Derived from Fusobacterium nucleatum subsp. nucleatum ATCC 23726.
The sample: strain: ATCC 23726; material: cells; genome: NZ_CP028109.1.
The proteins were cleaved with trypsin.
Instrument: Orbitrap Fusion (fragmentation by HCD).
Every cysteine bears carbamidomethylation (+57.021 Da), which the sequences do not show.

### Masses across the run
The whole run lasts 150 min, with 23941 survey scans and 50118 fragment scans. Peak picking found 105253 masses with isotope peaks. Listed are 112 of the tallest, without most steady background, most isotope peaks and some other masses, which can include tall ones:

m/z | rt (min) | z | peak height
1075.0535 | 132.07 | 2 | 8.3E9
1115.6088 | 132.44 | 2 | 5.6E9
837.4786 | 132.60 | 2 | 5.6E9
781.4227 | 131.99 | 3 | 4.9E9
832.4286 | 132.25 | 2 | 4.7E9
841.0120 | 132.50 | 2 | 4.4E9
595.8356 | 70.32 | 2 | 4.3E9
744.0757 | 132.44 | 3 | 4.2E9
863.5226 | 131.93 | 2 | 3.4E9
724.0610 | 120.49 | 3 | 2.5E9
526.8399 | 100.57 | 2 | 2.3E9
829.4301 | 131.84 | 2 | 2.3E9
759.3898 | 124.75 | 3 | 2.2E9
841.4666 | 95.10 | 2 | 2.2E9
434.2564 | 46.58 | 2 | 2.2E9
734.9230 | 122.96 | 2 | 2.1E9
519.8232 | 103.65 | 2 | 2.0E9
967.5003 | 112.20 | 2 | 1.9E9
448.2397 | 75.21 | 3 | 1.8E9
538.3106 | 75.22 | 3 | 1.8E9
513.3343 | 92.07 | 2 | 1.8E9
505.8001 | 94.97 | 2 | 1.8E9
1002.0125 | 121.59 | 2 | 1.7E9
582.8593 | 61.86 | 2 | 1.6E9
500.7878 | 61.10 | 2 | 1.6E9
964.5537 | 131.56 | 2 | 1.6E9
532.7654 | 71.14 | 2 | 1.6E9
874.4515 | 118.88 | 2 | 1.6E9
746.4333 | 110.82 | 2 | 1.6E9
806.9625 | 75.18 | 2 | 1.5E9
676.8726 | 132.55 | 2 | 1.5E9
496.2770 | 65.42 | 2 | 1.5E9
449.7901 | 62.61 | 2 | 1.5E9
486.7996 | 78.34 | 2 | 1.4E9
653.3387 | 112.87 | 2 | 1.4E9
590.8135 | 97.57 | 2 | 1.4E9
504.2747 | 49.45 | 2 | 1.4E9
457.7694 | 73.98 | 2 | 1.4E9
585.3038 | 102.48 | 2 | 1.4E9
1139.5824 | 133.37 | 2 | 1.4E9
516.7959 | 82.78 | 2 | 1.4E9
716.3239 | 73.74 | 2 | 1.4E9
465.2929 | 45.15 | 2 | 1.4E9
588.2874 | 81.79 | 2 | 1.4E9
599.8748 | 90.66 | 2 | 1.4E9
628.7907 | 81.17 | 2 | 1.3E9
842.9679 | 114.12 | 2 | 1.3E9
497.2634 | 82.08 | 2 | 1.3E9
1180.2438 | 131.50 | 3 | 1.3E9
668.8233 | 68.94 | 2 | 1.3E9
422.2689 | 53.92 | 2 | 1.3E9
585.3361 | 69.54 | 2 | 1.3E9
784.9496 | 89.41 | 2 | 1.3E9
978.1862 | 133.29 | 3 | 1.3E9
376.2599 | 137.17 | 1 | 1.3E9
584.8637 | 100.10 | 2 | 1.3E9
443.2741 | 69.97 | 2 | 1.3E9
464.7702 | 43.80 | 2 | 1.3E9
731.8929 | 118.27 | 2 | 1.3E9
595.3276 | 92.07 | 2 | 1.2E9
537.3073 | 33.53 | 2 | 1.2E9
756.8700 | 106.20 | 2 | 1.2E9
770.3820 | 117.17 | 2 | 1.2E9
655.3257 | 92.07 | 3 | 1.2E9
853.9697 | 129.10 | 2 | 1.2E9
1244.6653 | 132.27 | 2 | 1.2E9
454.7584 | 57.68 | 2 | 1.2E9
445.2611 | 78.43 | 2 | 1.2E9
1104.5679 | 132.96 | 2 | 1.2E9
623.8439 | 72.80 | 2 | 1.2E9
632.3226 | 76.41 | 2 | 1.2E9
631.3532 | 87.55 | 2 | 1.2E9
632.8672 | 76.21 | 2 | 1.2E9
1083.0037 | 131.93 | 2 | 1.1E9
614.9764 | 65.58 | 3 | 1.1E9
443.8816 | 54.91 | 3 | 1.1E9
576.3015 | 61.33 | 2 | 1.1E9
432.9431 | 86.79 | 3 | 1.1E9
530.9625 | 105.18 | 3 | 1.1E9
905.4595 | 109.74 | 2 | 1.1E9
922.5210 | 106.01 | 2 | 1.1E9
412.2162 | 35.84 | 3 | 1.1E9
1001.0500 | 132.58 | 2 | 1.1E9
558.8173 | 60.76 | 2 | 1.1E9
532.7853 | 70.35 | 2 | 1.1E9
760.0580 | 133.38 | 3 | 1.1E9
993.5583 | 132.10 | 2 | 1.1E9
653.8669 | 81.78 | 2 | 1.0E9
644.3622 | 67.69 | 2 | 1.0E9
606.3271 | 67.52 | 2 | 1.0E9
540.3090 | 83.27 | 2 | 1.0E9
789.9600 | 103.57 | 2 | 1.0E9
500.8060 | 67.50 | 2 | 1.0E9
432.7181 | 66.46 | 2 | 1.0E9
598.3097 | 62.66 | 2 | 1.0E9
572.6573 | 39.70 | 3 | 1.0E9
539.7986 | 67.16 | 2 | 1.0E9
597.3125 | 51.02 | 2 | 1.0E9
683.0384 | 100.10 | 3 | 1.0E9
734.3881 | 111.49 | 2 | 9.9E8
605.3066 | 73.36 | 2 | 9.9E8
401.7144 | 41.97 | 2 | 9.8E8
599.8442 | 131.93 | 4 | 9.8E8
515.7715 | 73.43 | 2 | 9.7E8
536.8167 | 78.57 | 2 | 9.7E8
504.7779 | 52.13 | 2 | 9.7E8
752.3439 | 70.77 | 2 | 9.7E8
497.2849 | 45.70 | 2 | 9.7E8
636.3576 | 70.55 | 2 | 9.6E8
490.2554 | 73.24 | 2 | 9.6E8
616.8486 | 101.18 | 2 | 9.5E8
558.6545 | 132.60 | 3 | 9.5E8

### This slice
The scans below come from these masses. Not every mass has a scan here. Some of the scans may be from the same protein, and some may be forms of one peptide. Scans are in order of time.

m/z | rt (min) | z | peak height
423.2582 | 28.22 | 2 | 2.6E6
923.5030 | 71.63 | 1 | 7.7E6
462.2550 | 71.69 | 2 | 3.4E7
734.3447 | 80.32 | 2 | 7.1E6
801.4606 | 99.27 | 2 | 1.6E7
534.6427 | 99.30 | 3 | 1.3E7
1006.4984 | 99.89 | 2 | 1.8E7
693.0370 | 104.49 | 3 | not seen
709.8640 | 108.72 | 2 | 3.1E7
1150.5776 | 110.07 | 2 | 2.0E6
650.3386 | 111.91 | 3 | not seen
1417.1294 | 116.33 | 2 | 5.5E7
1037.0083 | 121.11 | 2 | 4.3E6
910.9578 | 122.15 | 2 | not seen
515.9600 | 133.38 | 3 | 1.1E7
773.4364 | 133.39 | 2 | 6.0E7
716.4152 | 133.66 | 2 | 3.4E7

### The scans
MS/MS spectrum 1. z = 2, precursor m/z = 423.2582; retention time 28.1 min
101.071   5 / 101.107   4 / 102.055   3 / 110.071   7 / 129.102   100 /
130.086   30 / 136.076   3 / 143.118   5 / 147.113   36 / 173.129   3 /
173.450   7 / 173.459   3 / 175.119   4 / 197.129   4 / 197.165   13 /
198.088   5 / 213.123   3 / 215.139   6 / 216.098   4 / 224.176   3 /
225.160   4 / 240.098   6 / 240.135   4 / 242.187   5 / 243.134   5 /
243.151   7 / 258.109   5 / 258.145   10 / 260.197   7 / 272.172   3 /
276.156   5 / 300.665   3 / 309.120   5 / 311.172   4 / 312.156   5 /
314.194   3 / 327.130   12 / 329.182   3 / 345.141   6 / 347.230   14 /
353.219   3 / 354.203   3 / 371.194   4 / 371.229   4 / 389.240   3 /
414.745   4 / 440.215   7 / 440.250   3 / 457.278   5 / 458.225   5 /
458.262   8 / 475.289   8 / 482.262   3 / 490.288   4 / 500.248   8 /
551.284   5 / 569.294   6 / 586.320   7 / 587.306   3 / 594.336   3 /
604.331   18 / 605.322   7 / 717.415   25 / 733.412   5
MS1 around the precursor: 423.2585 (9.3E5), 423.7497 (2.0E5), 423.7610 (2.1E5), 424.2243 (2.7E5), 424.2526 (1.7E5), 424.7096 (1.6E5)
Top hit: KLEQSLK - 0.99
Peaks accounted for:
101.071   5 "immonium Q" / 101.107   4 "a1" / 102.055   3 "immonium E" / 110.071   7 "?" / 129.102   100 "y1-H2O" /
130.086   30 "y1-NH3" / 136.076   3 "?" / 143.118   5 "?" / 147.113   36 "y1" / 173.129   3 "?" /
173.450   7 "?" / 173.459   3 "?" / 175.119   4 "?" / 197.129   4 "?" / 197.165   13 "?" /
198.088   5 "?" / 213.123   3 "?" / 215.139   6 "?" / 216.098   4 "?" / 224.176   3 "b2-H2O" /
225.160   4 "b2-NH3" / 240.098   6 "?" / 240.135   4 "?" / 242.187   5 "b2" / 243.134   5 "?" /
243.151   7 "?" / 258.109   5 "?" / 258.145   10 "?" / 260.197   7 "y2" / 272.172   3 "?" /
276.156   5 "?" / 300.665   3 "?" / 309.120   5 "?" / 311.172   4 "internal QSL-H2O" / 312.156   5 "?" /
314.194   3 "?" / 327.130   12 "internal EQS-H2O" / 329.182   3 "internal QSL" / 345.141   6 "internal EQS" / 347.230   14 "y3" /
353.219   3 "b3-H2O" / 354.203   3 "b3-NH3" / 371.194   4 "internal LEQ" / 371.229   4 "b3" / 389.240   3 "?" /
414.745   4 "prec-NH3^2+" / 440.215   7 "?" / 440.250   3 "?" / 457.278   5 "y4-H2O" / 458.225   5 "internal LEQS" /
458.262   8 "y4-NH3" / 475.289   8 "y4" / 482.262   3 "b4-NH3" / 490.288   4 "?" / 500.248   8 "?" /
551.284   5 "?" / 569.294   6 "b5-NH3" / 586.320   7 "b5" / 587.306   3 "y5-NH3" / 594.336   3 "?" /
604.331   18 "y5" / 605.322   7 "?" / 717.415   25 "y6" / 733.412   5 "?"

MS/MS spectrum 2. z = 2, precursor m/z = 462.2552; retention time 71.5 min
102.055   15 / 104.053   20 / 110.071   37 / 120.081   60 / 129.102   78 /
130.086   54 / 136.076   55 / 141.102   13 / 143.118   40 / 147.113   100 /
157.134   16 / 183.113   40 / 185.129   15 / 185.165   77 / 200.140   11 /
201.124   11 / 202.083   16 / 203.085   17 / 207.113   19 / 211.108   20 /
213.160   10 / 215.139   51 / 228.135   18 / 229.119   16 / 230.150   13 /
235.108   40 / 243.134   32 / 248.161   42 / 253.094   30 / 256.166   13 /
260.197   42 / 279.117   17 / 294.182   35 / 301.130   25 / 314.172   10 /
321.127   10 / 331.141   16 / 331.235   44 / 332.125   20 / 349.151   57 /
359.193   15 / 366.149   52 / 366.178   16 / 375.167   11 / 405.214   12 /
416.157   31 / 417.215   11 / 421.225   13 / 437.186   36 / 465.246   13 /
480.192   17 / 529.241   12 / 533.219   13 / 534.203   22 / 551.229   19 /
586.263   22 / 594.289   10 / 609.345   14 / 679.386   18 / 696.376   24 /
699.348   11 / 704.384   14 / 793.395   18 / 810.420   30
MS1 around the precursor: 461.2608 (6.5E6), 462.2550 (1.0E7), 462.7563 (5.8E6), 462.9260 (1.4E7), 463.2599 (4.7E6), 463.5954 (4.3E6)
Top hit: INSFMAIK - 0.99
Peaks accounted for:
102.055   15 "?" / 104.053   20 "immonium M" / 110.071   37 "?" / 120.081   60 "immonium F" / 129.102   78 "y1-H2O" /
130.086   54 "y1-NH3" / 136.076   55 "?" / 141.102   13 "?" / 143.118   40 "?" / 147.113   100 "y1" /
157.134   16 "?" / 183.113   40 "?" / 185.129   15 "?" / 185.165   77 "?" / 200.140   11 "a2" /
201.124   11 "?" / 202.083   16 "?" / 203.085   17 "?" / 207.113   19 "?" / 211.108   20 "b2-NH3" /
213.160   10 "?" / 215.139   51 "?" / 228.135   18 "b2" / 229.119   16 "?" / 230.150   13 "?" /
235.108   40 "?" / 243.134   32 "?" / 248.161   42 "?" / 253.094   30 "?" / 256.166   13 "?" /
260.197   42 "y2" / 279.117   17 "?" / 294.182   35 "?" / 301.130   25 "?" / 314.172   10 "?" /
321.127   10 "?" / 331.141   16 "internal NSF-H2O" / 331.235   44 "y3" / 332.125   20 "?" / 349.151   57 "internal NSF" /
359.193   15 "?" / 366.149   52 "internal SFM" / 366.178   16 "?" / 375.167   11 "?" / 405.214   12 "?" /
416.157   31 "?" / 417.215   11 "?" / 421.225   13 "?" / 437.186   36 "internal SFMA" / 465.246   13 "?" /
480.192   17 "internal NSFM" / 529.241   12 "?" / 533.219   13 "?" / 534.203   22 "?" / 551.229   19 "?" /
586.263   22 "?" / 594.289   10 "?" / 609.345   14 "y5" / 679.386   18 "?" / 696.376   24 "y6" /
699.348   11 "?" / 704.384   14 "?" / 793.395   18 "y7-NH3" / 810.420   30 "y7"

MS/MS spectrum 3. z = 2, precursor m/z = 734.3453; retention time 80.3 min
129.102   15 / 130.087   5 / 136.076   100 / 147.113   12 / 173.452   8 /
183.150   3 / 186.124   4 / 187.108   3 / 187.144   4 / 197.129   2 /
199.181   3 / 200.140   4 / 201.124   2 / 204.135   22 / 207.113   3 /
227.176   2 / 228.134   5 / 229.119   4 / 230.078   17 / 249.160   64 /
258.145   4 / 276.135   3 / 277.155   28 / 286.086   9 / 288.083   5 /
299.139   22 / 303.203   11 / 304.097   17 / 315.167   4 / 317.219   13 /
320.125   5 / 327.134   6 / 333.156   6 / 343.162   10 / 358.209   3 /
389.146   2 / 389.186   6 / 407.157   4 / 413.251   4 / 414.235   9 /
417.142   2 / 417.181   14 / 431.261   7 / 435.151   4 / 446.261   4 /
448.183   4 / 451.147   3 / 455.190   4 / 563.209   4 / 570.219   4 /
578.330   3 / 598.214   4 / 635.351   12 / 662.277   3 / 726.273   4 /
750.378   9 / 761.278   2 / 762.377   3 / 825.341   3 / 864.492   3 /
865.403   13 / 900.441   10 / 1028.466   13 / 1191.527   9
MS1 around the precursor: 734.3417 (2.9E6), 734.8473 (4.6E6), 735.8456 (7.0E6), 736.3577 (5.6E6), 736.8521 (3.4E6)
Top hit: IYYYDDGFQVGK - 0.99
Peaks accounted for:
129.102   15 "y1-H2O" / 130.087   5 "y1-NH3" / 136.076   100 "immonium Y" / 147.113   12 "y1" / 173.452   8 "?" /
183.150   3 "?" / 186.124   4 "y2-H2O" / 187.108   3 "y2-NH3" / 187.144   4 "?" / 197.129   2 "?" /
199.181   3 "?" / 200.140   4 "internal QV-CO" / 201.124   2 "?" / 204.135   22 "y2" / 207.113   3 "?" /
227.176   2 "?" / 228.134   5 "internal QV" / 229.119   4 "?" / 230.078   17 "?" / 249.160   64 "a2" /
258.145   4 "?" / 276.135   3 "internal FQ" / 277.155   28 "b2" / 286.086   9 "?" / 288.083   5 "internal DDG" /
299.139   22 "internal YY-CO" / 303.203   11 "y3" / 304.097   17 "?" / 315.167   4 "?" / 317.219   13 "?" /
320.125   5 "internal DGF" / 327.134   6 "internal YY" / 333.156   6 "internal GFQ" / 343.162   10 "?" / 358.209   3 "?" /
389.146   2 "?" / 389.186   6 "?" / 407.157   4 "?" / 413.251   4 "y4-H2O" / 414.235   9 "y4-NH3" /
417.142   2 "?" / 417.181   14 "?" / 431.261   7 "y4" / 435.151   4 "internal DDGF" / 446.261   4 "?" /
448.183   4 "internal DGFQ" / 451.147   3 "internal YDDG" / 455.190   4 "?" / 563.209   4 "?" / 570.219   4 "?" /
578.330   3 "y5" / 598.214   4 "?" / 635.351   12 "y6" / 662.277   3 "?" / 726.273   4 "?" /
750.378   9 "y7" / 761.278   2 "?" / 762.377   3 "?" / 825.341   3 "?" / 864.492   3 "?" /
865.403   13 "y8" / 900.441   10 "?" / 1028.466   13 "y9" / 1191.527   9 "y10"

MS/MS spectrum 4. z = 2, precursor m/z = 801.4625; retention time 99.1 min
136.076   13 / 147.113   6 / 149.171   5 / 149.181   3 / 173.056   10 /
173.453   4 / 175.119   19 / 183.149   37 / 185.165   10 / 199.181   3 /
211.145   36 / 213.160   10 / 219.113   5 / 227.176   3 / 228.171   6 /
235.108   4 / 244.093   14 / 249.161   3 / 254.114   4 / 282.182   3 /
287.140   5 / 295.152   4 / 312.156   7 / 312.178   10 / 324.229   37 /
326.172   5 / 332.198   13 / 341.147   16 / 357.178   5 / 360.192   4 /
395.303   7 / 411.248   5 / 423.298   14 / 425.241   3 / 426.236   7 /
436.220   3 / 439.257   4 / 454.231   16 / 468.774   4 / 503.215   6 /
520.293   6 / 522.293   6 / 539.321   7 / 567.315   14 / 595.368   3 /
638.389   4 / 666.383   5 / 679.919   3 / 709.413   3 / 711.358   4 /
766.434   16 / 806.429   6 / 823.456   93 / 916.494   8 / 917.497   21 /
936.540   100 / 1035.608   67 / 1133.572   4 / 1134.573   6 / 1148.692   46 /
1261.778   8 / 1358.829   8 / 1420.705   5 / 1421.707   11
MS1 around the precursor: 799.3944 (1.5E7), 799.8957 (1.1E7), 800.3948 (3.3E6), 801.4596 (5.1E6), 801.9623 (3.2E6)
Top hit: DGAPILVLGGNALVHR - 0.99
Peaks accounted for:
136.076   13 "?" / 147.113   6 "?" / 149.171   5 "?" / 149.181   3 "?" / 173.056   10 "b2" /
173.453   4 "?" / 175.119   19 "y1" / 183.149   37 "internal PI-CO" / 185.165   10 "internal LV-CO" / 199.181   3 "internal IL-CO" /
211.145   36 "internal PI" / 213.160   10 "internal LV" / 219.113   5 "?" / 227.176   3 "internal IL" / 228.171   6 "?" /
235.108   4 "?" / 244.093   14 "b3" / 249.161   3 "?" / 254.114   4 "?" / 282.182   3 "internal API" /
287.140   5 "?" / 295.152   4 "y2-NH3" / 312.156   7 "?" / 312.178   10 "y2" / 324.229   37 "internal PIL" /
326.172   5 "?" / 332.198   13 "?" / 341.147   16 "b4" / 357.178   5 "?" / 360.192   4 "?" /
395.303   7 "?" / 411.248   5 "y3" / 423.298   14 "internal PILV" / 425.241   3 "?" / 426.236   7 "a5" /
436.220   3 "b5-H2O" / 439.257   4 "?" / 454.231   16 "b5" / 468.774   4 "y9^2+" / 503.215   6 "?" /
520.293   6 "?" / 522.293   6 "?" / 539.321   7 "a6" / 567.315   14 "b6" / 595.368   3 "y5" /
638.389   4 "a7" / 666.383   5 "b7" / 679.919   3 "y13^2+" / 709.413   3 "y6" / 711.358   4 "?" /
766.434   16 "y7" / 806.429   6 "y8-NH3" / 823.456   93 "y8" / 916.494   8 "?" / 917.497   21 "?" /
936.540   100 "y9" / 1035.608   67 "y10" / 1133.572   4 "?" / 1134.573   6 "?" / 1148.692   46 "y11" /
1261.778   8 "y12" / 1358.829   8 "y13" / 1420.705   5 "?" / 1421.707   11 "?"

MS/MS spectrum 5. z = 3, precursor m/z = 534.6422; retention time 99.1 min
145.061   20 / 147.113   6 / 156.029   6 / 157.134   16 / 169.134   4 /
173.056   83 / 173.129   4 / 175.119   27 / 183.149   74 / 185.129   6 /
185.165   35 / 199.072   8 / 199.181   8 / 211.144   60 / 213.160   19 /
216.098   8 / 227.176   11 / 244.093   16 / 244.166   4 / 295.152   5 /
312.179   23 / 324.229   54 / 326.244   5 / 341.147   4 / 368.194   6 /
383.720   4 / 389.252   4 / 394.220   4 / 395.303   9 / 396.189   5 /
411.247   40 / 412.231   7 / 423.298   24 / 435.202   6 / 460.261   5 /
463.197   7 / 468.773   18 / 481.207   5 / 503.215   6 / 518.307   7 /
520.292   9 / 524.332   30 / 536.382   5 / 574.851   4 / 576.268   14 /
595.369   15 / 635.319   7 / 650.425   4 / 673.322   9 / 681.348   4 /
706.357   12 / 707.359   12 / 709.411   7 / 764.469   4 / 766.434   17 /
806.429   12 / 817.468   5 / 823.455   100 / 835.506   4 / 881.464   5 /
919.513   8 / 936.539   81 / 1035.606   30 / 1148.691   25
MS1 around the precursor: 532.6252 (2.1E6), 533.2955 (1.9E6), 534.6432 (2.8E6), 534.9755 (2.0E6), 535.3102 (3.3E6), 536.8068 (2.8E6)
The same neutral mass as scan 4, in a different charge state and at about the same time. The peaks in common include that scan's y5, y6, y7, y8, y9, y9^2+, y10 and y11.
Top hit: DGAPILVLGGNALVHR - 0.99
Peaks accounted for:
145.061   20 "a2" / 147.113   6 "?" / 156.029   6 "?" / 157.134   16 "internal AL-CO" / 169.134   4 "?" /
173.056   83 "b2" / 173.129   4 "?" / 175.119   27 "y1" / 183.149   74 "internal PI-CO" / 185.129   6 "internal AL" /
185.165   35 "internal LV-CO" / 199.072   8 "?" / 199.181   8 "internal IL-CO" / 211.144   60 "internal PI" / 213.160   19 "internal LV" /
216.098   8 "a3" / 227.176   11 "internal IL" / 244.093   16 "b3" / 244.166   4 "?" / 295.152   5 "y2-NH3" /
312.179   23 "y2" / 324.229   54 "internal PIL" / 326.244   5 "internal ILV" / 341.147   4 "b4" / 368.194   6 "?" /
383.720   4 "y7^2+" / 389.252   4 "?" / 394.220   4 "y3-NH3" / 395.303   9 "?" / 396.189   5 "?" /
411.247   40 "y3" / 412.231   7 "y8^2+" / 423.298   24 "internal PILV" / 435.202   6 "?" / 460.261   5 "y9-NH3^2+" /
463.197   7 "?" / 468.773   18 "y9^2+" / 481.207   5 "?" / 503.215   6 "?" / 518.307   7 "y10^2+" /
520.292   9 "?" / 524.332   30 "y4" / 536.382   5 "internal PILVL" / 574.851   4 "y11^2+" / 576.268   14 "?" /
595.369   15 "y5" / 635.319   7 "?" / 650.425   4 "?" / 673.322   9 "?" / 681.348   4 "?" /
706.357   12 "?" / 707.359   12 "?" / 709.411   7 "y6" / 764.469   4 "?" / 766.434   17 "y7" /
806.429   12 "y8-NH3" / 817.468   5 "?" / 823.455   100 "y8" / 835.506   4 "?" / 881.464   5 "?" /
919.513   8 "y9-NH3" / 936.539   81 "y9" / 1035.606   30 "y10" / 1148.691   25 "y11"

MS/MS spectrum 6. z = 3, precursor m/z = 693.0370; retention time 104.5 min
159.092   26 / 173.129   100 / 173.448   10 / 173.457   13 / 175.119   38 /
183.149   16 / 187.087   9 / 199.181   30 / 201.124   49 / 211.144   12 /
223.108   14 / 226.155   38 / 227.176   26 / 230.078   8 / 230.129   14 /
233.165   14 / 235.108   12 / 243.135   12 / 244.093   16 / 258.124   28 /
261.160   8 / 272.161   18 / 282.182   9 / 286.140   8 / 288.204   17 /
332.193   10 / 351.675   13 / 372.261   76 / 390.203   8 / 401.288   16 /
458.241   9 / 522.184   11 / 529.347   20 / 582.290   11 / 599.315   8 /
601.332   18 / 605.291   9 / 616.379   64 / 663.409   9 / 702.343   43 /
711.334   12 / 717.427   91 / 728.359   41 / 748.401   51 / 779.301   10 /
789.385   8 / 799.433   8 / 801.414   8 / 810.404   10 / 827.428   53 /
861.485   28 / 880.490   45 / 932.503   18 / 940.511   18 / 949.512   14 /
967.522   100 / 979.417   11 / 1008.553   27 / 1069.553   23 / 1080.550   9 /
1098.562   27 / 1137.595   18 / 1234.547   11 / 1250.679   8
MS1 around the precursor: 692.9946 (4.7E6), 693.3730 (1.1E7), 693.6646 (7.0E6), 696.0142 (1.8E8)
Top hit: KLENNEVIEFLFNDPKK - 0.99
Peaks accounted for:
159.092   26 "?" / 173.129   100 "?" / 173.448   10 "?" / 173.457   13 "?" / 175.119   38 "?" /
183.149   16 "?" / 187.087   9 "?" / 199.181   30 "?" / 201.124   49 "?" / 211.144   12 "?" /
223.108   14 "?" / 226.155   38 "?" / 227.176   26 "?" / 230.078   8 "?" / 230.129   14 "?" /
233.165   14 "?" / 235.108   12 "?" / 243.135   12 "?" / 244.093   16 "?" / 258.124   28 "?" /
261.160   8 "?" / 272.161   18 "?" / 282.182   9 "?" / 286.140   8 "?" / 288.204   17 "?" /
332.193   10 "?" / 351.675   13 "?" / 372.261   76 "y3" / 390.203   8 "internal IEF" / 401.288   16 "?" /
458.241   9 "?" / 522.184   11 "?" / 529.347   20 "?" / 582.290   11 "b5-NH3" / 599.315   8 "b5" /
601.332   18 "y5" / 605.291   9 "?" / 616.379   64 "?" / 663.409   9 "?" / 702.343   43 "?" /
711.334   12 "b6-NH3" / 717.427   91 "?" / 728.359   41 "b6" / 748.401   51 "y6" / 779.301   10 "?" /
789.385   8 "?" / 799.433   8 "a7" / 801.414   8 "?" / 810.404   10 "b7-NH3" / 827.428   53 "b7" /
861.485   28 "y7" / 880.490   45 "?" / 932.503   18 "?" / 940.511   18 "b8" / 949.512   14 "?" /
967.522   100 "?" / 979.417   11 "?" / 1008.553   27 "y8" / 1069.553   23 "b9" / 1080.550   9 "?" /
1098.562   27 "?" / 1137.595   18 "y9" / 1234.547   11 "?" / 1250.679   8 "y10"
Another precursor seems to contribute: TVAWYDNEMSYTSQLIR [z=3] - 175.12: y1; 201.12: b2; 272.16: b3; 288.20: y2; 401.29: y3; 458.24: b4; 529.35: y4; 616.38: y5; 717.43: y6; 880.49: y7; 967.52: y8; 979.42: b8; 1098.56: y9

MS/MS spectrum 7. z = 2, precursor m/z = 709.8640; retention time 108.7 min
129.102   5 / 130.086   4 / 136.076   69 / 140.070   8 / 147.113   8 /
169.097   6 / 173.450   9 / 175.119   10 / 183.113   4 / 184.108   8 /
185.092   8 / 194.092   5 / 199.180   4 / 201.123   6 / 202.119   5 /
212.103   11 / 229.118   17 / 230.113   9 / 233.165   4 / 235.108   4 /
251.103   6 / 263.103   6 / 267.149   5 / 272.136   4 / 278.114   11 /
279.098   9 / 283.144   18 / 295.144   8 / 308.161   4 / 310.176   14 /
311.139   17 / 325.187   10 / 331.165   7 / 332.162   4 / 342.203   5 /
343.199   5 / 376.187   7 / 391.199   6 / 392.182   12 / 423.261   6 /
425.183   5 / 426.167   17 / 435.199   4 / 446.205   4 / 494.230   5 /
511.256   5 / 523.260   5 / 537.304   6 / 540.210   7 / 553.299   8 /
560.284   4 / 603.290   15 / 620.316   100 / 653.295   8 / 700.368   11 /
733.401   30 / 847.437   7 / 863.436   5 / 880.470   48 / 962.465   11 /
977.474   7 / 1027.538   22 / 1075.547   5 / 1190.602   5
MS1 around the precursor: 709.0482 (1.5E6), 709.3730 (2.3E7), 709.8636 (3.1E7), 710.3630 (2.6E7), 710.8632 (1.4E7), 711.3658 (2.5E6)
Top hit: LDYFFIPAYNR - 0.90
Peaks accounted for:
129.102   5 "?" / 130.086   4 "?" / 136.076   69 "immonium Y" / 140.070   8 "?" / 147.113   8 "?" /
169.097   6 "internal PA" / 173.450   9 "?" / 175.119   10 "y1" / 183.113   4 "?" / 184.108   8 "?" /
185.092   8 "?" / 194.092   5 "?" / 199.180   4 "?" / 201.123   6 "a2" / 202.119   5 "?" /
212.103   11 "?" / 229.118   17 "b2" / 230.113   9 "?" / 233.165   4 "?" / 235.108   4 "internal AY" /
251.103   6 "internal DY-CO" / 263.103   6 "?" / 267.149   5 "internal FF-CO" / 272.136   4 "y2-NH3" / 278.114   11 "internal YN" /
279.098   9 "internal DY" / 283.144   18 "internal YF-CO" / 295.144   8 "internal FF" / 308.161   4 "?" / 310.176   14 "?" /
311.139   17 "internal YF" / 325.187   10 "?" / 331.165   7 "?" / 332.162   4 "internal PAY" / 342.203   5 "?" /
343.199   5 "?" / 376.187   7 "?" / 391.199   6 "?" / 392.182   12 "b3" / 423.261   6 "?" /
425.183   5 "?" / 426.167   17 "internal DYF" / 435.199   4 "y3-NH3" / 446.205   4 "internal PAYN" / 494.230   5 "?" /
511.256   5 "?" / 523.260   5 "y4" / 537.304   6 "?" / 540.210   7 "?" / 553.299   8 "?" /
560.284   4 "?" / 603.290   15 "y5-NH3" / 620.316   100 "y5" / 653.295   8 "?" / 700.368   11 "?" /
733.401   30 "y6" / 847.437   7 "?" / 863.436   5 "y7-NH3" / 880.470   48 "y7" / 962.465   11 "?" /
977.474   7 "?" / 1027.538   22 "y8" / 1075.547   5 "?" / 1190.602   5 "y9"
Another precursor seems to contribute: QTLIDFYNLYK [z=2] - 147.11: y1; 230.11: b2; 310.18: y2; 343.20: b3; 423.26: y3; 537.30: y4; 700.37: y5; 847.44: y6; 962.47: y7; 1075.55: y8

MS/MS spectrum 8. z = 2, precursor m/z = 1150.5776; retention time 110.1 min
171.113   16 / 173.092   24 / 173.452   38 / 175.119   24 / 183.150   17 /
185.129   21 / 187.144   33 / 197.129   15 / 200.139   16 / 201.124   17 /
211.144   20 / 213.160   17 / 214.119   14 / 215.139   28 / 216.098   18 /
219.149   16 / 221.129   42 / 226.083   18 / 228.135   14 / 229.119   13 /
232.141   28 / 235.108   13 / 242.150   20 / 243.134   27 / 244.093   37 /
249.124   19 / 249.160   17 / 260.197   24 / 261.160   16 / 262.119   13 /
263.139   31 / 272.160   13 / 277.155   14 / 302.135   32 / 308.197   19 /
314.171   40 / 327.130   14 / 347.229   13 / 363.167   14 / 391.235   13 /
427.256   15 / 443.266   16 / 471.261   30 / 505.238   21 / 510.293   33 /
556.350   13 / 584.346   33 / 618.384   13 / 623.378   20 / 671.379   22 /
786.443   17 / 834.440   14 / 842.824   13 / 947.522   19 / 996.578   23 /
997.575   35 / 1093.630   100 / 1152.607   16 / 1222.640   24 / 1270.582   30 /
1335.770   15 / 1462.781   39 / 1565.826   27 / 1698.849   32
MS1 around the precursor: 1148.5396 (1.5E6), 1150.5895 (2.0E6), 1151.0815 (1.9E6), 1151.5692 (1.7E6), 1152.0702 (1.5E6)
Top hit: TFNENETEIEPPLYISYLK - 0.90
Peaks accounted for:
171.113   16 "?" / 173.092   24 "?" / 173.452   38 "?" / 175.119   24 "?" / 183.150   17 "?" /
185.129   21 "?" / 187.144   33 "?" / 197.129   15 "?" / 200.139   16 "?" / 201.124   17 "?" /
211.144   20 "?" / 213.160   17 "?" / 214.119   14 "?" / 215.139   28 "?" / 216.098   18 "?" /
219.149   16 "?" / 221.129   42 "a2" / 226.083   18 "?" / 228.135   14 "?" / 229.119   13 "?" /
232.141   28 "?" / 235.108   13 "?" / 242.150   20 "?" / 243.134   27 "?" / 244.093   37 "?" /
249.124   19 "b2" / 249.160   17 "?" / 260.197   24 "y2" / 261.160   16 "?" / 262.119   13 "?" /
263.139   31 "?" / 272.160   13 "?" / 277.155   14 "?" / 302.135   32 "?" / 308.197   19 "internal PPL" /
314.171   40 "?" / 327.130   14 "?" / 347.229   13 "?" / 363.167   14 "b3" / 391.235   13 "?" /
427.256   15 "?" / 443.266   16 "?" / 471.261   30 "internal PPLY" / 505.238   21 "?" / 510.293   33 "y4" /
556.350   13 "?" / 584.346   33 "internal PPLYI" / 618.384   13 "?" / 623.378   20 "y5" / 671.379   22 "internal PPLYIS" /
786.443   17 "y6" / 834.440   14 "?" / 842.824   13 "?" / 947.522   19 "?" / 996.578   23 "y8" /
997.575   35 "?" / 1093.630   100 "y9" / 1152.607   16 "?" / 1222.640   24 "?" / 1270.582   30 "?" /
1335.770   15 "y11" / 1462.781   39 "?" / 1565.826   27 "?" / 1698.849   32 "?"

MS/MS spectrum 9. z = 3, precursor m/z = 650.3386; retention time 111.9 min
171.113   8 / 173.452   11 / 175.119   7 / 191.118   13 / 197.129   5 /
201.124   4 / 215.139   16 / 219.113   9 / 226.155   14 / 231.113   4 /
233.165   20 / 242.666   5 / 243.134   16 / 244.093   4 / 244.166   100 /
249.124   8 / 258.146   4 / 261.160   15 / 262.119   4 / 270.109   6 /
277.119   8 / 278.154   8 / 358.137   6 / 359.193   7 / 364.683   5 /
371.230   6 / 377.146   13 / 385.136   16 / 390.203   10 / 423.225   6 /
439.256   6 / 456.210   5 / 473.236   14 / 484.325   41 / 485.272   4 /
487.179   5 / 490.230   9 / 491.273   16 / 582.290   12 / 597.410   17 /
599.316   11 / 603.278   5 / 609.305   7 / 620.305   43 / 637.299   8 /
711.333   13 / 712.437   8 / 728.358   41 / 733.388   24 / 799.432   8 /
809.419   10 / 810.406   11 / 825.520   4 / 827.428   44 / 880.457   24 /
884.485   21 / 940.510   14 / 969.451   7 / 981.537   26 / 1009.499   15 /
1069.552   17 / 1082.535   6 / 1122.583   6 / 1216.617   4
Compared with scan 6, the neutral mass is about 128.10 Da lighter. Recurring here: scan 6's b5, b6, b7, b8 and b9. Moved by the same mass: scan 6's y3 to 244.17 (y2 here), y5 to 473.24 (y4 here), y6 to 620.31 (y5 here), y7 to 733.39 (y6 here), y8 to 880.46 (y7 here).
Top hit: KLENNEVIEFLFNDPK - 0.99
Peaks accounted for:
171.113   8 "?" / 173.452   11 "?" / 175.119   7 "?" / 191.118   13 "?" / 197.129   5 "?" /
201.124   4 "?" / 215.139   16 "internal LE-CO" / 219.113   9 "?" / 226.155   14 "y2-H2O" / 231.113   4 "?" /
233.165   20 "internal FL-CO" / 242.666   5 "?" / 243.134   16 "internal LE" / 244.093   4 "internal EN" / 244.166   100 "y2" /
249.124   8 "internal EF-CO" / 258.146   4 "?" / 261.160   15 "internal FL" / 262.119   4 "internal FN" / 270.109   6 "?" /
277.119   8 "internal EF" / 278.154   8 "?" / 358.137   6 "internal ENN" / 359.193   7 "y3" / 364.683   5 "b6^2+" /
371.230   6 "b3" / 377.146   13 "internal FND" / 385.136   16 "?" / 390.203   10 "internal IEF" / 423.225   6 "?" /
439.256   6 "?" / 456.210   5 "y4-NH3" / 473.236   14 "y4" / 484.325   41 "?" / 485.272   4 "b4" /
487.179   5 "internal ENNE" / 490.230   9 "internal LFND" / 491.273   16 "?" / 582.290   12 "b5-NH3" / 597.410   17 "?" /
599.316   11 "b5" / 603.278   5 "y5-NH3" / 609.305   7 "?" / 620.305   43 "y5" / 637.299   8 "?" /
711.333   13 "b6-NH3" / 712.437   8 "?" / 728.358   41 "b6" / 733.388   24 "y6" / 799.432   8 "a7" /
809.419   10 "b7-H2O" / 810.406   11 "b7-NH3" / 825.520   4 "?" / 827.428   44 "b7" / 880.457   24 "y7" /
884.485   21 "?" / 940.510   14 "b8" / 969.451   7 "?" / 981.537   26 "?" / 1009.499   15 "y8" /
1069.552   17 "b9" / 1082.535   6 "?" / 1122.583   6 "y9" / 1216.617   4 "b10"

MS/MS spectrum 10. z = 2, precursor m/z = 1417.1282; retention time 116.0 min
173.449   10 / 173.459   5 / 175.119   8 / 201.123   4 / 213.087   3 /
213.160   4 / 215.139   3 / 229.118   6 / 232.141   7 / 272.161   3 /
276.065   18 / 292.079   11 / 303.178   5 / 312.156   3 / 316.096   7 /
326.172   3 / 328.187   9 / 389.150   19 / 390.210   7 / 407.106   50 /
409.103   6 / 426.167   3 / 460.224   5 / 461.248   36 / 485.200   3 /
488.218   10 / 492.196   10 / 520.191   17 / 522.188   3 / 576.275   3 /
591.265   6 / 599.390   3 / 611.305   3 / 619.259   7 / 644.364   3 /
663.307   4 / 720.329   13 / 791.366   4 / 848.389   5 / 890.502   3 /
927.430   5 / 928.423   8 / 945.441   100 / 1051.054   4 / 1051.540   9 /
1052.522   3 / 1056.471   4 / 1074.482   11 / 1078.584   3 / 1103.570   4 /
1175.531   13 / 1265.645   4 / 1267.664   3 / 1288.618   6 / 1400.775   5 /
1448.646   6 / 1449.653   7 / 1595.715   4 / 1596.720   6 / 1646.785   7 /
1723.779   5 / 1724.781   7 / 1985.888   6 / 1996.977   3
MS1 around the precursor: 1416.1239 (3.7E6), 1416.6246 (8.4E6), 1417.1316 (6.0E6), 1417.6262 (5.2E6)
Top hit: no reliable match
Seems to contain ions of: MCDLVLDGGFGAFCLTEPGAGSDASAGR [z=2] - 175.12: y1; 232.14: y2; 292.08: b2; 303.18: y3; 390.21: y4; 407.11: b3; 461.25: y5; 520.19: b4; 576.28: y6; 619.26: b5; 663.31: y7; 720.33: y8; 791.37: y9; 848.39: y10; 945.44: y11; 1074.48: y12; 1175.53: y13; 1288.62: y14; 1448.65: y15; 1595.72: y16; 1723.78: y18

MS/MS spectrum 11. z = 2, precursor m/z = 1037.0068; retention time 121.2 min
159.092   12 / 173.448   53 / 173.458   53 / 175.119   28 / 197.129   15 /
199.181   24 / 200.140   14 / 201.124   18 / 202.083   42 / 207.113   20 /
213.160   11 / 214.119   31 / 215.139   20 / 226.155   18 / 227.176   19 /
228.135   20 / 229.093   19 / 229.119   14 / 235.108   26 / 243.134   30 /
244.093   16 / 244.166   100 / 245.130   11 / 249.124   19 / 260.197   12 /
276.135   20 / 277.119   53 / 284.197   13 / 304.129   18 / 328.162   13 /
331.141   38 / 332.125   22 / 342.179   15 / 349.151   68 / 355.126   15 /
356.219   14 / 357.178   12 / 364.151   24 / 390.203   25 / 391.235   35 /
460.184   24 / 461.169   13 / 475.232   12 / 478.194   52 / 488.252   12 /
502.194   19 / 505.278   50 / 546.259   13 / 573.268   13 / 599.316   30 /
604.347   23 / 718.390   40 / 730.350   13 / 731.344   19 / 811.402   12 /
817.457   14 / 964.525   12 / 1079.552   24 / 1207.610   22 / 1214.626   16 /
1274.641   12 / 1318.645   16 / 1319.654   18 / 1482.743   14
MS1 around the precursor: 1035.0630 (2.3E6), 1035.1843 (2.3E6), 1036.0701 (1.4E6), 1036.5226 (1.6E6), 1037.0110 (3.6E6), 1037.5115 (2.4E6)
Top hit: NSFELFQQDFVNVNFPK - 0.99
Peaks accounted for:
159.092   12 "?" / 173.448   53 "?" / 173.458   53 "?" / 175.119   28 "?" / 197.129   15 "?" /
199.181   24 "?" / 200.140   14 "?" / 201.124   18 "?" / 202.083   42 "b2" / 207.113   20 "internal SF-CO" /
213.160   11 "?" / 214.119   31 "internal VN" / 215.139   20 "internal EL-CO" / 226.155   18 "y2-H2O" / 227.176   19 "?" /
228.135   20 "?" / 229.093   19 "?" / 229.119   14 "?" / 235.108   26 "internal SF" / 243.134   30 "internal EL" /
244.093   16 "internal QD" / 244.166   100 "y2" / 245.130   11 "internal FP" / 249.124   19 "internal FE-CO" / 260.197   12 "?" /
276.135   20 "internal FQ" / 277.119   53 "internal FE" / 284.197   13 "?" / 304.129   18 "?" / 328.162   13 "internal NVN" /
331.141   38 "b3-H2O" / 332.125   22 "b3-NH3" / 342.179   15 "?" / 349.151   68 "b3" / 355.126   15 "?" /
356.219   14 "?" / 357.178   12 "?" / 364.151   24 "internal SFE" / 390.203   25 "internal FEL" / 391.235   35 "y3" /
460.184   24 "b4-H2O" / 461.169   13 "b4-NH3" / 475.232   12 "internal NVNF" / 478.194   52 "b4" / 488.252   12 "y4-NH3" /
502.194   19 "?" / 505.278   50 "y4" / 546.259   13 "?" / 573.268   13 "b5-H2O" / 599.316   30 "?" /
604.347   23 "y5" / 718.390   40 "y6" / 730.350   13 "?" / 731.344   19 "?" / 811.402   12 "?" /
817.457   14 "y7" / 964.525   12 "y8" / 1079.552   24 "y9" / 1207.610   22 "y10" / 1214.626   16 "?" /
1274.641   12 "?" / 1318.645   16 "y11-NH3" / 1319.654   18 "y11-NH3 13C" / 1482.743   14 "y12"

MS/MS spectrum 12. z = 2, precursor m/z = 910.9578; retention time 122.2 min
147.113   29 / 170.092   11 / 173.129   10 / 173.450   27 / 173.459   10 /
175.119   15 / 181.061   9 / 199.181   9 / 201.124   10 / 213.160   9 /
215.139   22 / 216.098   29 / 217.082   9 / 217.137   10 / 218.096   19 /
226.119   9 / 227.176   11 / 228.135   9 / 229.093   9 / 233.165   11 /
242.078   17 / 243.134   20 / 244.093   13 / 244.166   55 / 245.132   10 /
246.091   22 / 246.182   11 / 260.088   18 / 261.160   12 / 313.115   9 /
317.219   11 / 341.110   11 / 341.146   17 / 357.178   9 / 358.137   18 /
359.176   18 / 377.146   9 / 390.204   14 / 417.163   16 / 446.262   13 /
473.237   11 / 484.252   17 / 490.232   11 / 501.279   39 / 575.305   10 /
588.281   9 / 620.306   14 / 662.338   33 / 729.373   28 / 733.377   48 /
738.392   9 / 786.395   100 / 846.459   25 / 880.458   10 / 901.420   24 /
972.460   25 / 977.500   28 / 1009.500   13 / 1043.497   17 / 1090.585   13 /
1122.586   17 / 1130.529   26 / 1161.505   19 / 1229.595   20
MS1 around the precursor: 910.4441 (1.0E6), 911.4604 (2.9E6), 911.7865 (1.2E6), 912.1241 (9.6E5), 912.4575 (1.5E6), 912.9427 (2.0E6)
Relative to scan 9, the neutral mass is about 128.09 Da lighter. The peaks in common include scan 9's y2, y4, y5, y7, y8 and y9. Moved by the same mass: that scan's b3 to 243.13 (b2 here), b4 to 357.18 (b3 here).
Top hit: LENNEVIEFLFNDPK - 0.99
Peaks accounted for:
147.113   29 "y1" / 170.092   11 "?" / 173.129   10 "?" / 173.450   27 "?" / 173.459   10 "?" /
175.119   15 "?" / 181.061   9 "?" / 199.181   9 "?" / 201.124   10 "?" / 213.160   9 "?" /
215.139   22 "a2" / 216.098   29 "?" / 217.082   9 "?" / 217.137   10 "?" / 218.096   19 "?" /
226.119   9 "?" / 227.176   11 "?" / 228.135   9 "?" / 229.093   9 "?" / 233.165   11 "?" /
242.078   17 "?" / 243.134   20 "b2" / 244.093   13 "?" / 244.166   55 "y2" / 245.132   10 "?" /
246.091   22 "?" / 246.182   11 "?" / 260.088   18 "?" / 261.160   12 "?" / 313.115   9 "?" /
317.219   11 "?" / 341.110   11 "?" / 341.146   17 "?" / 357.178   9 "b3" / 358.137   18 "internal ENN" /
359.176   18 "?" / 377.146   9 "internal FND" / 390.204   14 "internal IEF" / 417.163   16 "?" / 446.262   13 "?" /
473.237   11 "y4" / 484.252   17 "?" / 490.232   11 "internal LFND" / 501.279   39 "?" / 575.305   10 "?" /
588.281   9 "?" / 620.306   14 "y5" / 662.338   33 "?" / 729.373   28 "?" / 733.377   48 "?" /
738.392   9 "?" / 786.395   100 "?" / 846.459   25 "?" / 880.458   10 "y7" / 901.420   24 "?" /
972.460   25 "?" / 977.500   28 "?" / 1009.500   13 "y8" / 1043.497   17 "?" / 1090.585   13 "?" /
1122.586   17 "y9" / 1130.529   26 "?" / 1161.505   19 "?" / 1229.595   20 "?"

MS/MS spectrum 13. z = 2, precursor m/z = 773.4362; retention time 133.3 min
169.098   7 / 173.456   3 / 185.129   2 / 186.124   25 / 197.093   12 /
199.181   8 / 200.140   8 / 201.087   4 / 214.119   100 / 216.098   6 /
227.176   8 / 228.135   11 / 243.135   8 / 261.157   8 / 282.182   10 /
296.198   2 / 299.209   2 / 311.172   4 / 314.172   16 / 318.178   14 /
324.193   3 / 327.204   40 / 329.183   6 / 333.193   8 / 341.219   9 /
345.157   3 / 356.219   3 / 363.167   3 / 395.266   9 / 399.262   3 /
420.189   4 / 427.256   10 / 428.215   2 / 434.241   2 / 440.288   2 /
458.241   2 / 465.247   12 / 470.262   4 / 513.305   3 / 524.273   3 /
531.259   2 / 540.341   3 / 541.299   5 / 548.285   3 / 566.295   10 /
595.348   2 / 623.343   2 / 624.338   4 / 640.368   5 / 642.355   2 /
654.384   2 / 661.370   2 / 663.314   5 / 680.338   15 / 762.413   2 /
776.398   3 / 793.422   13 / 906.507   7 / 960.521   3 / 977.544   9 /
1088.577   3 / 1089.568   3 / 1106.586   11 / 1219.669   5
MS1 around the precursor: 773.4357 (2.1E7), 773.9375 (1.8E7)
Top hit: VNLLEAIINTFGKN - 0.99
Peaks accounted for:
169.098   7 "?" / 173.456   3 "?" / 185.129   2 "internal AI" / 186.124   25 "a2" / 197.093   12 "b2-NH3" /
199.181   8 "internal LL-CO" / 200.140   8 "internal NL-CO" / 201.087   4 "internal EA" / 214.119   100 "b2" / 216.098   6 "internal NT" /
227.176   8 "internal LL" / 228.135   11 "internal NL" / 243.135   8 "internal LE" / 261.157   8 "y2" / 282.182   10 "?" /
296.198   2 "?" / 299.209   2 "a3" / 311.172   4 "internal INT-H2O" / 314.172   16 "internal LEA" / 318.178   14 "y3" /
324.193   3 "?" / 327.204   40 "b3" / 329.183   6 "internal INT" / 333.193   8 "internal FGK" / 341.219   9 "internal NLL" /
345.157   3 "internal NTF-H2O" / 356.219   3 "internal LLE" / 363.167   3 "internal NTF" / 395.266   9 "?" / 399.262   3 "?" /
420.189   4 "internal NTFG" / 427.256   10 "internal LLEA" / 428.215   2 "?" / 434.241   2 "internal TFGK" / 440.288   2 "b4" /
458.241   2 "?" / 465.247   12 "y4" / 470.262   4 "internal NLLE" / 513.305   3 "?" / 524.273   3 "?" /
531.259   2 "?" / 540.341   3 "?" / 541.299   5 "?" / 548.285   3 "y5-H2O" / 566.295   10 "y5" /
595.348   2 "?" / 623.343   2 "b6-NH3" / 624.338   4 "?" / 640.368   5 "b6" / 642.355   2 "?" /
654.384   2 "?" / 661.370   2 "?" / 663.314   5 "y6-NH3" / 680.338   15 "y6" / 762.413   2 "?" /
776.398   3 "y7-NH3" / 793.422   13 "y7" / 906.507   7 "y8" / 960.521   3 "y9-NH3" / 977.544   9 "y9" /
1088.577   3 "y10-H2O" / 1089.568   3 "y10-NH3" / 1106.586   11 "y10" / 1219.669   5 "y11"

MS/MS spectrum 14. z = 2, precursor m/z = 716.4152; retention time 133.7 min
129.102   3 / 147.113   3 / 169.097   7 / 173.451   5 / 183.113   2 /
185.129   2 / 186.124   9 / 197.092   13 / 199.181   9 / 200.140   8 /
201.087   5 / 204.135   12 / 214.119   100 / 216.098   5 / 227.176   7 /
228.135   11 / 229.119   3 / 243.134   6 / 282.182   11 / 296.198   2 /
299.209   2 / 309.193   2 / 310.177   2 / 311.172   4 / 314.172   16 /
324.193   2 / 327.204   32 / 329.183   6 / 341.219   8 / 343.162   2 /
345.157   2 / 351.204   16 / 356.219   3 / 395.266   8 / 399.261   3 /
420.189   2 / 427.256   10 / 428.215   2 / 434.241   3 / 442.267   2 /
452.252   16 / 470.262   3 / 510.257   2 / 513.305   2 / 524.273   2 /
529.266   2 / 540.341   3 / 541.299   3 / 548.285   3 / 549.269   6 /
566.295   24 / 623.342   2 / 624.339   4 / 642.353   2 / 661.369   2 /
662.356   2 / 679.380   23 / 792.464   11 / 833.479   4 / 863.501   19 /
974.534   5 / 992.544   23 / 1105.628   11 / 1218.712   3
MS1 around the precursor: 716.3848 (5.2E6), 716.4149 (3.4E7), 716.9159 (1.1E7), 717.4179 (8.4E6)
Compared with scan 13, the neutral mass is about 114.04 Da lighter. Shared peaks include scan 13's b2 and b3. Shifted by that mass: that scan's y2 to 147.11 (y1 here), y3 to 204.14 (y2 here), y4 to 351.20 (y3 here), y5 to 452.25 (y4 here), y6 to 566.30 (y5 here).
Top hit: VNLLEAIINTFGK - 0.99
Peaks accounted for:
129.102   3 "y1-H2O" / 147.113   3 "y1" / 169.097   7 "?" / 173.451   5 "?" / 183.113   2 "?" /
185.129   2 "internal AI" / 186.124   9 "a2" / 197.092   13 "b2-NH3" / 199.181   9 "internal LL-CO" / 200.140   8 "internal NL-CO" /
201.087   5 "internal EA" / 204.135   12 "y2" / 214.119   100 "b2" / 216.098   5 "internal NT" / 227.176   7 "internal LL" /
228.135   11 "internal NL" / 229.119   3 "?" / 243.134   6 "internal LE" / 282.182   11 "?" / 296.198   2 "?" /
299.209   2 "a3" / 309.193   2 "b3-H2O" / 310.177   2 "b3-NH3" / 311.172   4 "internal INT-H2O" / 314.172   16 "internal LEA" /
324.193   2 "?" / 327.204   32 "b3" / 329.183   6 "internal INT" / 341.219   8 "internal NLL" / 343.162   2 "?" /
345.157   2 "?" / 351.204   16 "y3" / 356.219   3 "internal LLE" / 395.266   8 "?" / 399.261   3 "?" /
420.189   2 "internal NTFG" / 427.256   10 "internal LLEA" / 428.215   2 "?" / 434.241   3 "y4-H2O" / 442.267   2 "internal IINT" /
452.252   16 "y4" / 470.262   3 "internal NLLE" / 510.257   2 "?" / 513.305   2 "?" / 524.273   2 "?" /
529.266   2 "?" / 540.341   3 "?" / 541.299   3 "?" / 548.285   3 "y5-H2O" / 549.269   6 "y5-NH3" /
566.295   24 "y5" / 623.342   2 "b6-NH3" / 624.339   4 "?" / 642.353   2 "?" / 661.369   2 "y6-H2O" /
662.356   2 "y6-NH3" / 679.380   23 "y6" / 792.464   11 "y7" / 833.479   4 "?" / 863.501   19 "y8" /
974.534   5 "y9-H2O" / 992.544   23 "y9" / 1105.628   11 "y10" / 1218.712   3 "y11"

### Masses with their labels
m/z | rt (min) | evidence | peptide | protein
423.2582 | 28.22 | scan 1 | KLEQSLK | Uncharacterized protein (D5RA36)
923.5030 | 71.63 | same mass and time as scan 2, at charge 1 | INSFMAIK | Uncharacterized protein (D5RA36)
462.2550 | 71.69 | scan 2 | INSFMAIK | Uncharacterized protein (D5RA36)
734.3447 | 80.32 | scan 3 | IYYYDDGFQVGK | Uncharacterized protein (D5RA36)
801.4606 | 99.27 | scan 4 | DGAPILVLGGNALVHR | Uncharacterized protein (D5RA36)
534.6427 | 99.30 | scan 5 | DGAPILVLGGNALVHR | Uncharacterized protein (D5RA36)
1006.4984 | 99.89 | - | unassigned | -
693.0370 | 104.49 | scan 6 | KLENNEVIEFLFNDPKK | Uncharacterized protein (D5RA36)
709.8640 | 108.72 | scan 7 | LDYFFIPAYNR | Uncharacterized protein (D5RA36)
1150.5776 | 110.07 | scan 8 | TFNENETEIEPPLYISYLK | cbiA
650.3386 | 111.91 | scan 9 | KLENNEVIEFLFNDPK | Uncharacterized protein (D5RA36)
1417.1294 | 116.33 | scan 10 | unassigned | -
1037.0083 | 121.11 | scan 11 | NSFELFQQDFVNVNFPK | Uncharacterized protein (D5RA36)
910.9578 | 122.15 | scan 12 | LENNEVIEFLFNDPK | Uncharacterized protein (D5RA36)
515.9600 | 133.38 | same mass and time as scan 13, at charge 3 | VNLLEAIINTFGKN | Uncharacterized protein (D5RA36)
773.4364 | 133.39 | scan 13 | VNLLEAIINTFGKN | Uncharacterized protein (D5RA36)
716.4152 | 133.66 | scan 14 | VNLLEAIINTFGK | Uncharacterized protein (D5RA36)

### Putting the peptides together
- Scans 1, 2, 3, 4, 5, 6, 7, 9, 11, 12, 13 and 14: 11 peptides of Uncharacterized protein (HMPREF0397_0071, D5RA36). These scans cover residues 83-94, 104-122, 141-157, 161-177, 191-197 and 232-261 of its 261 residues.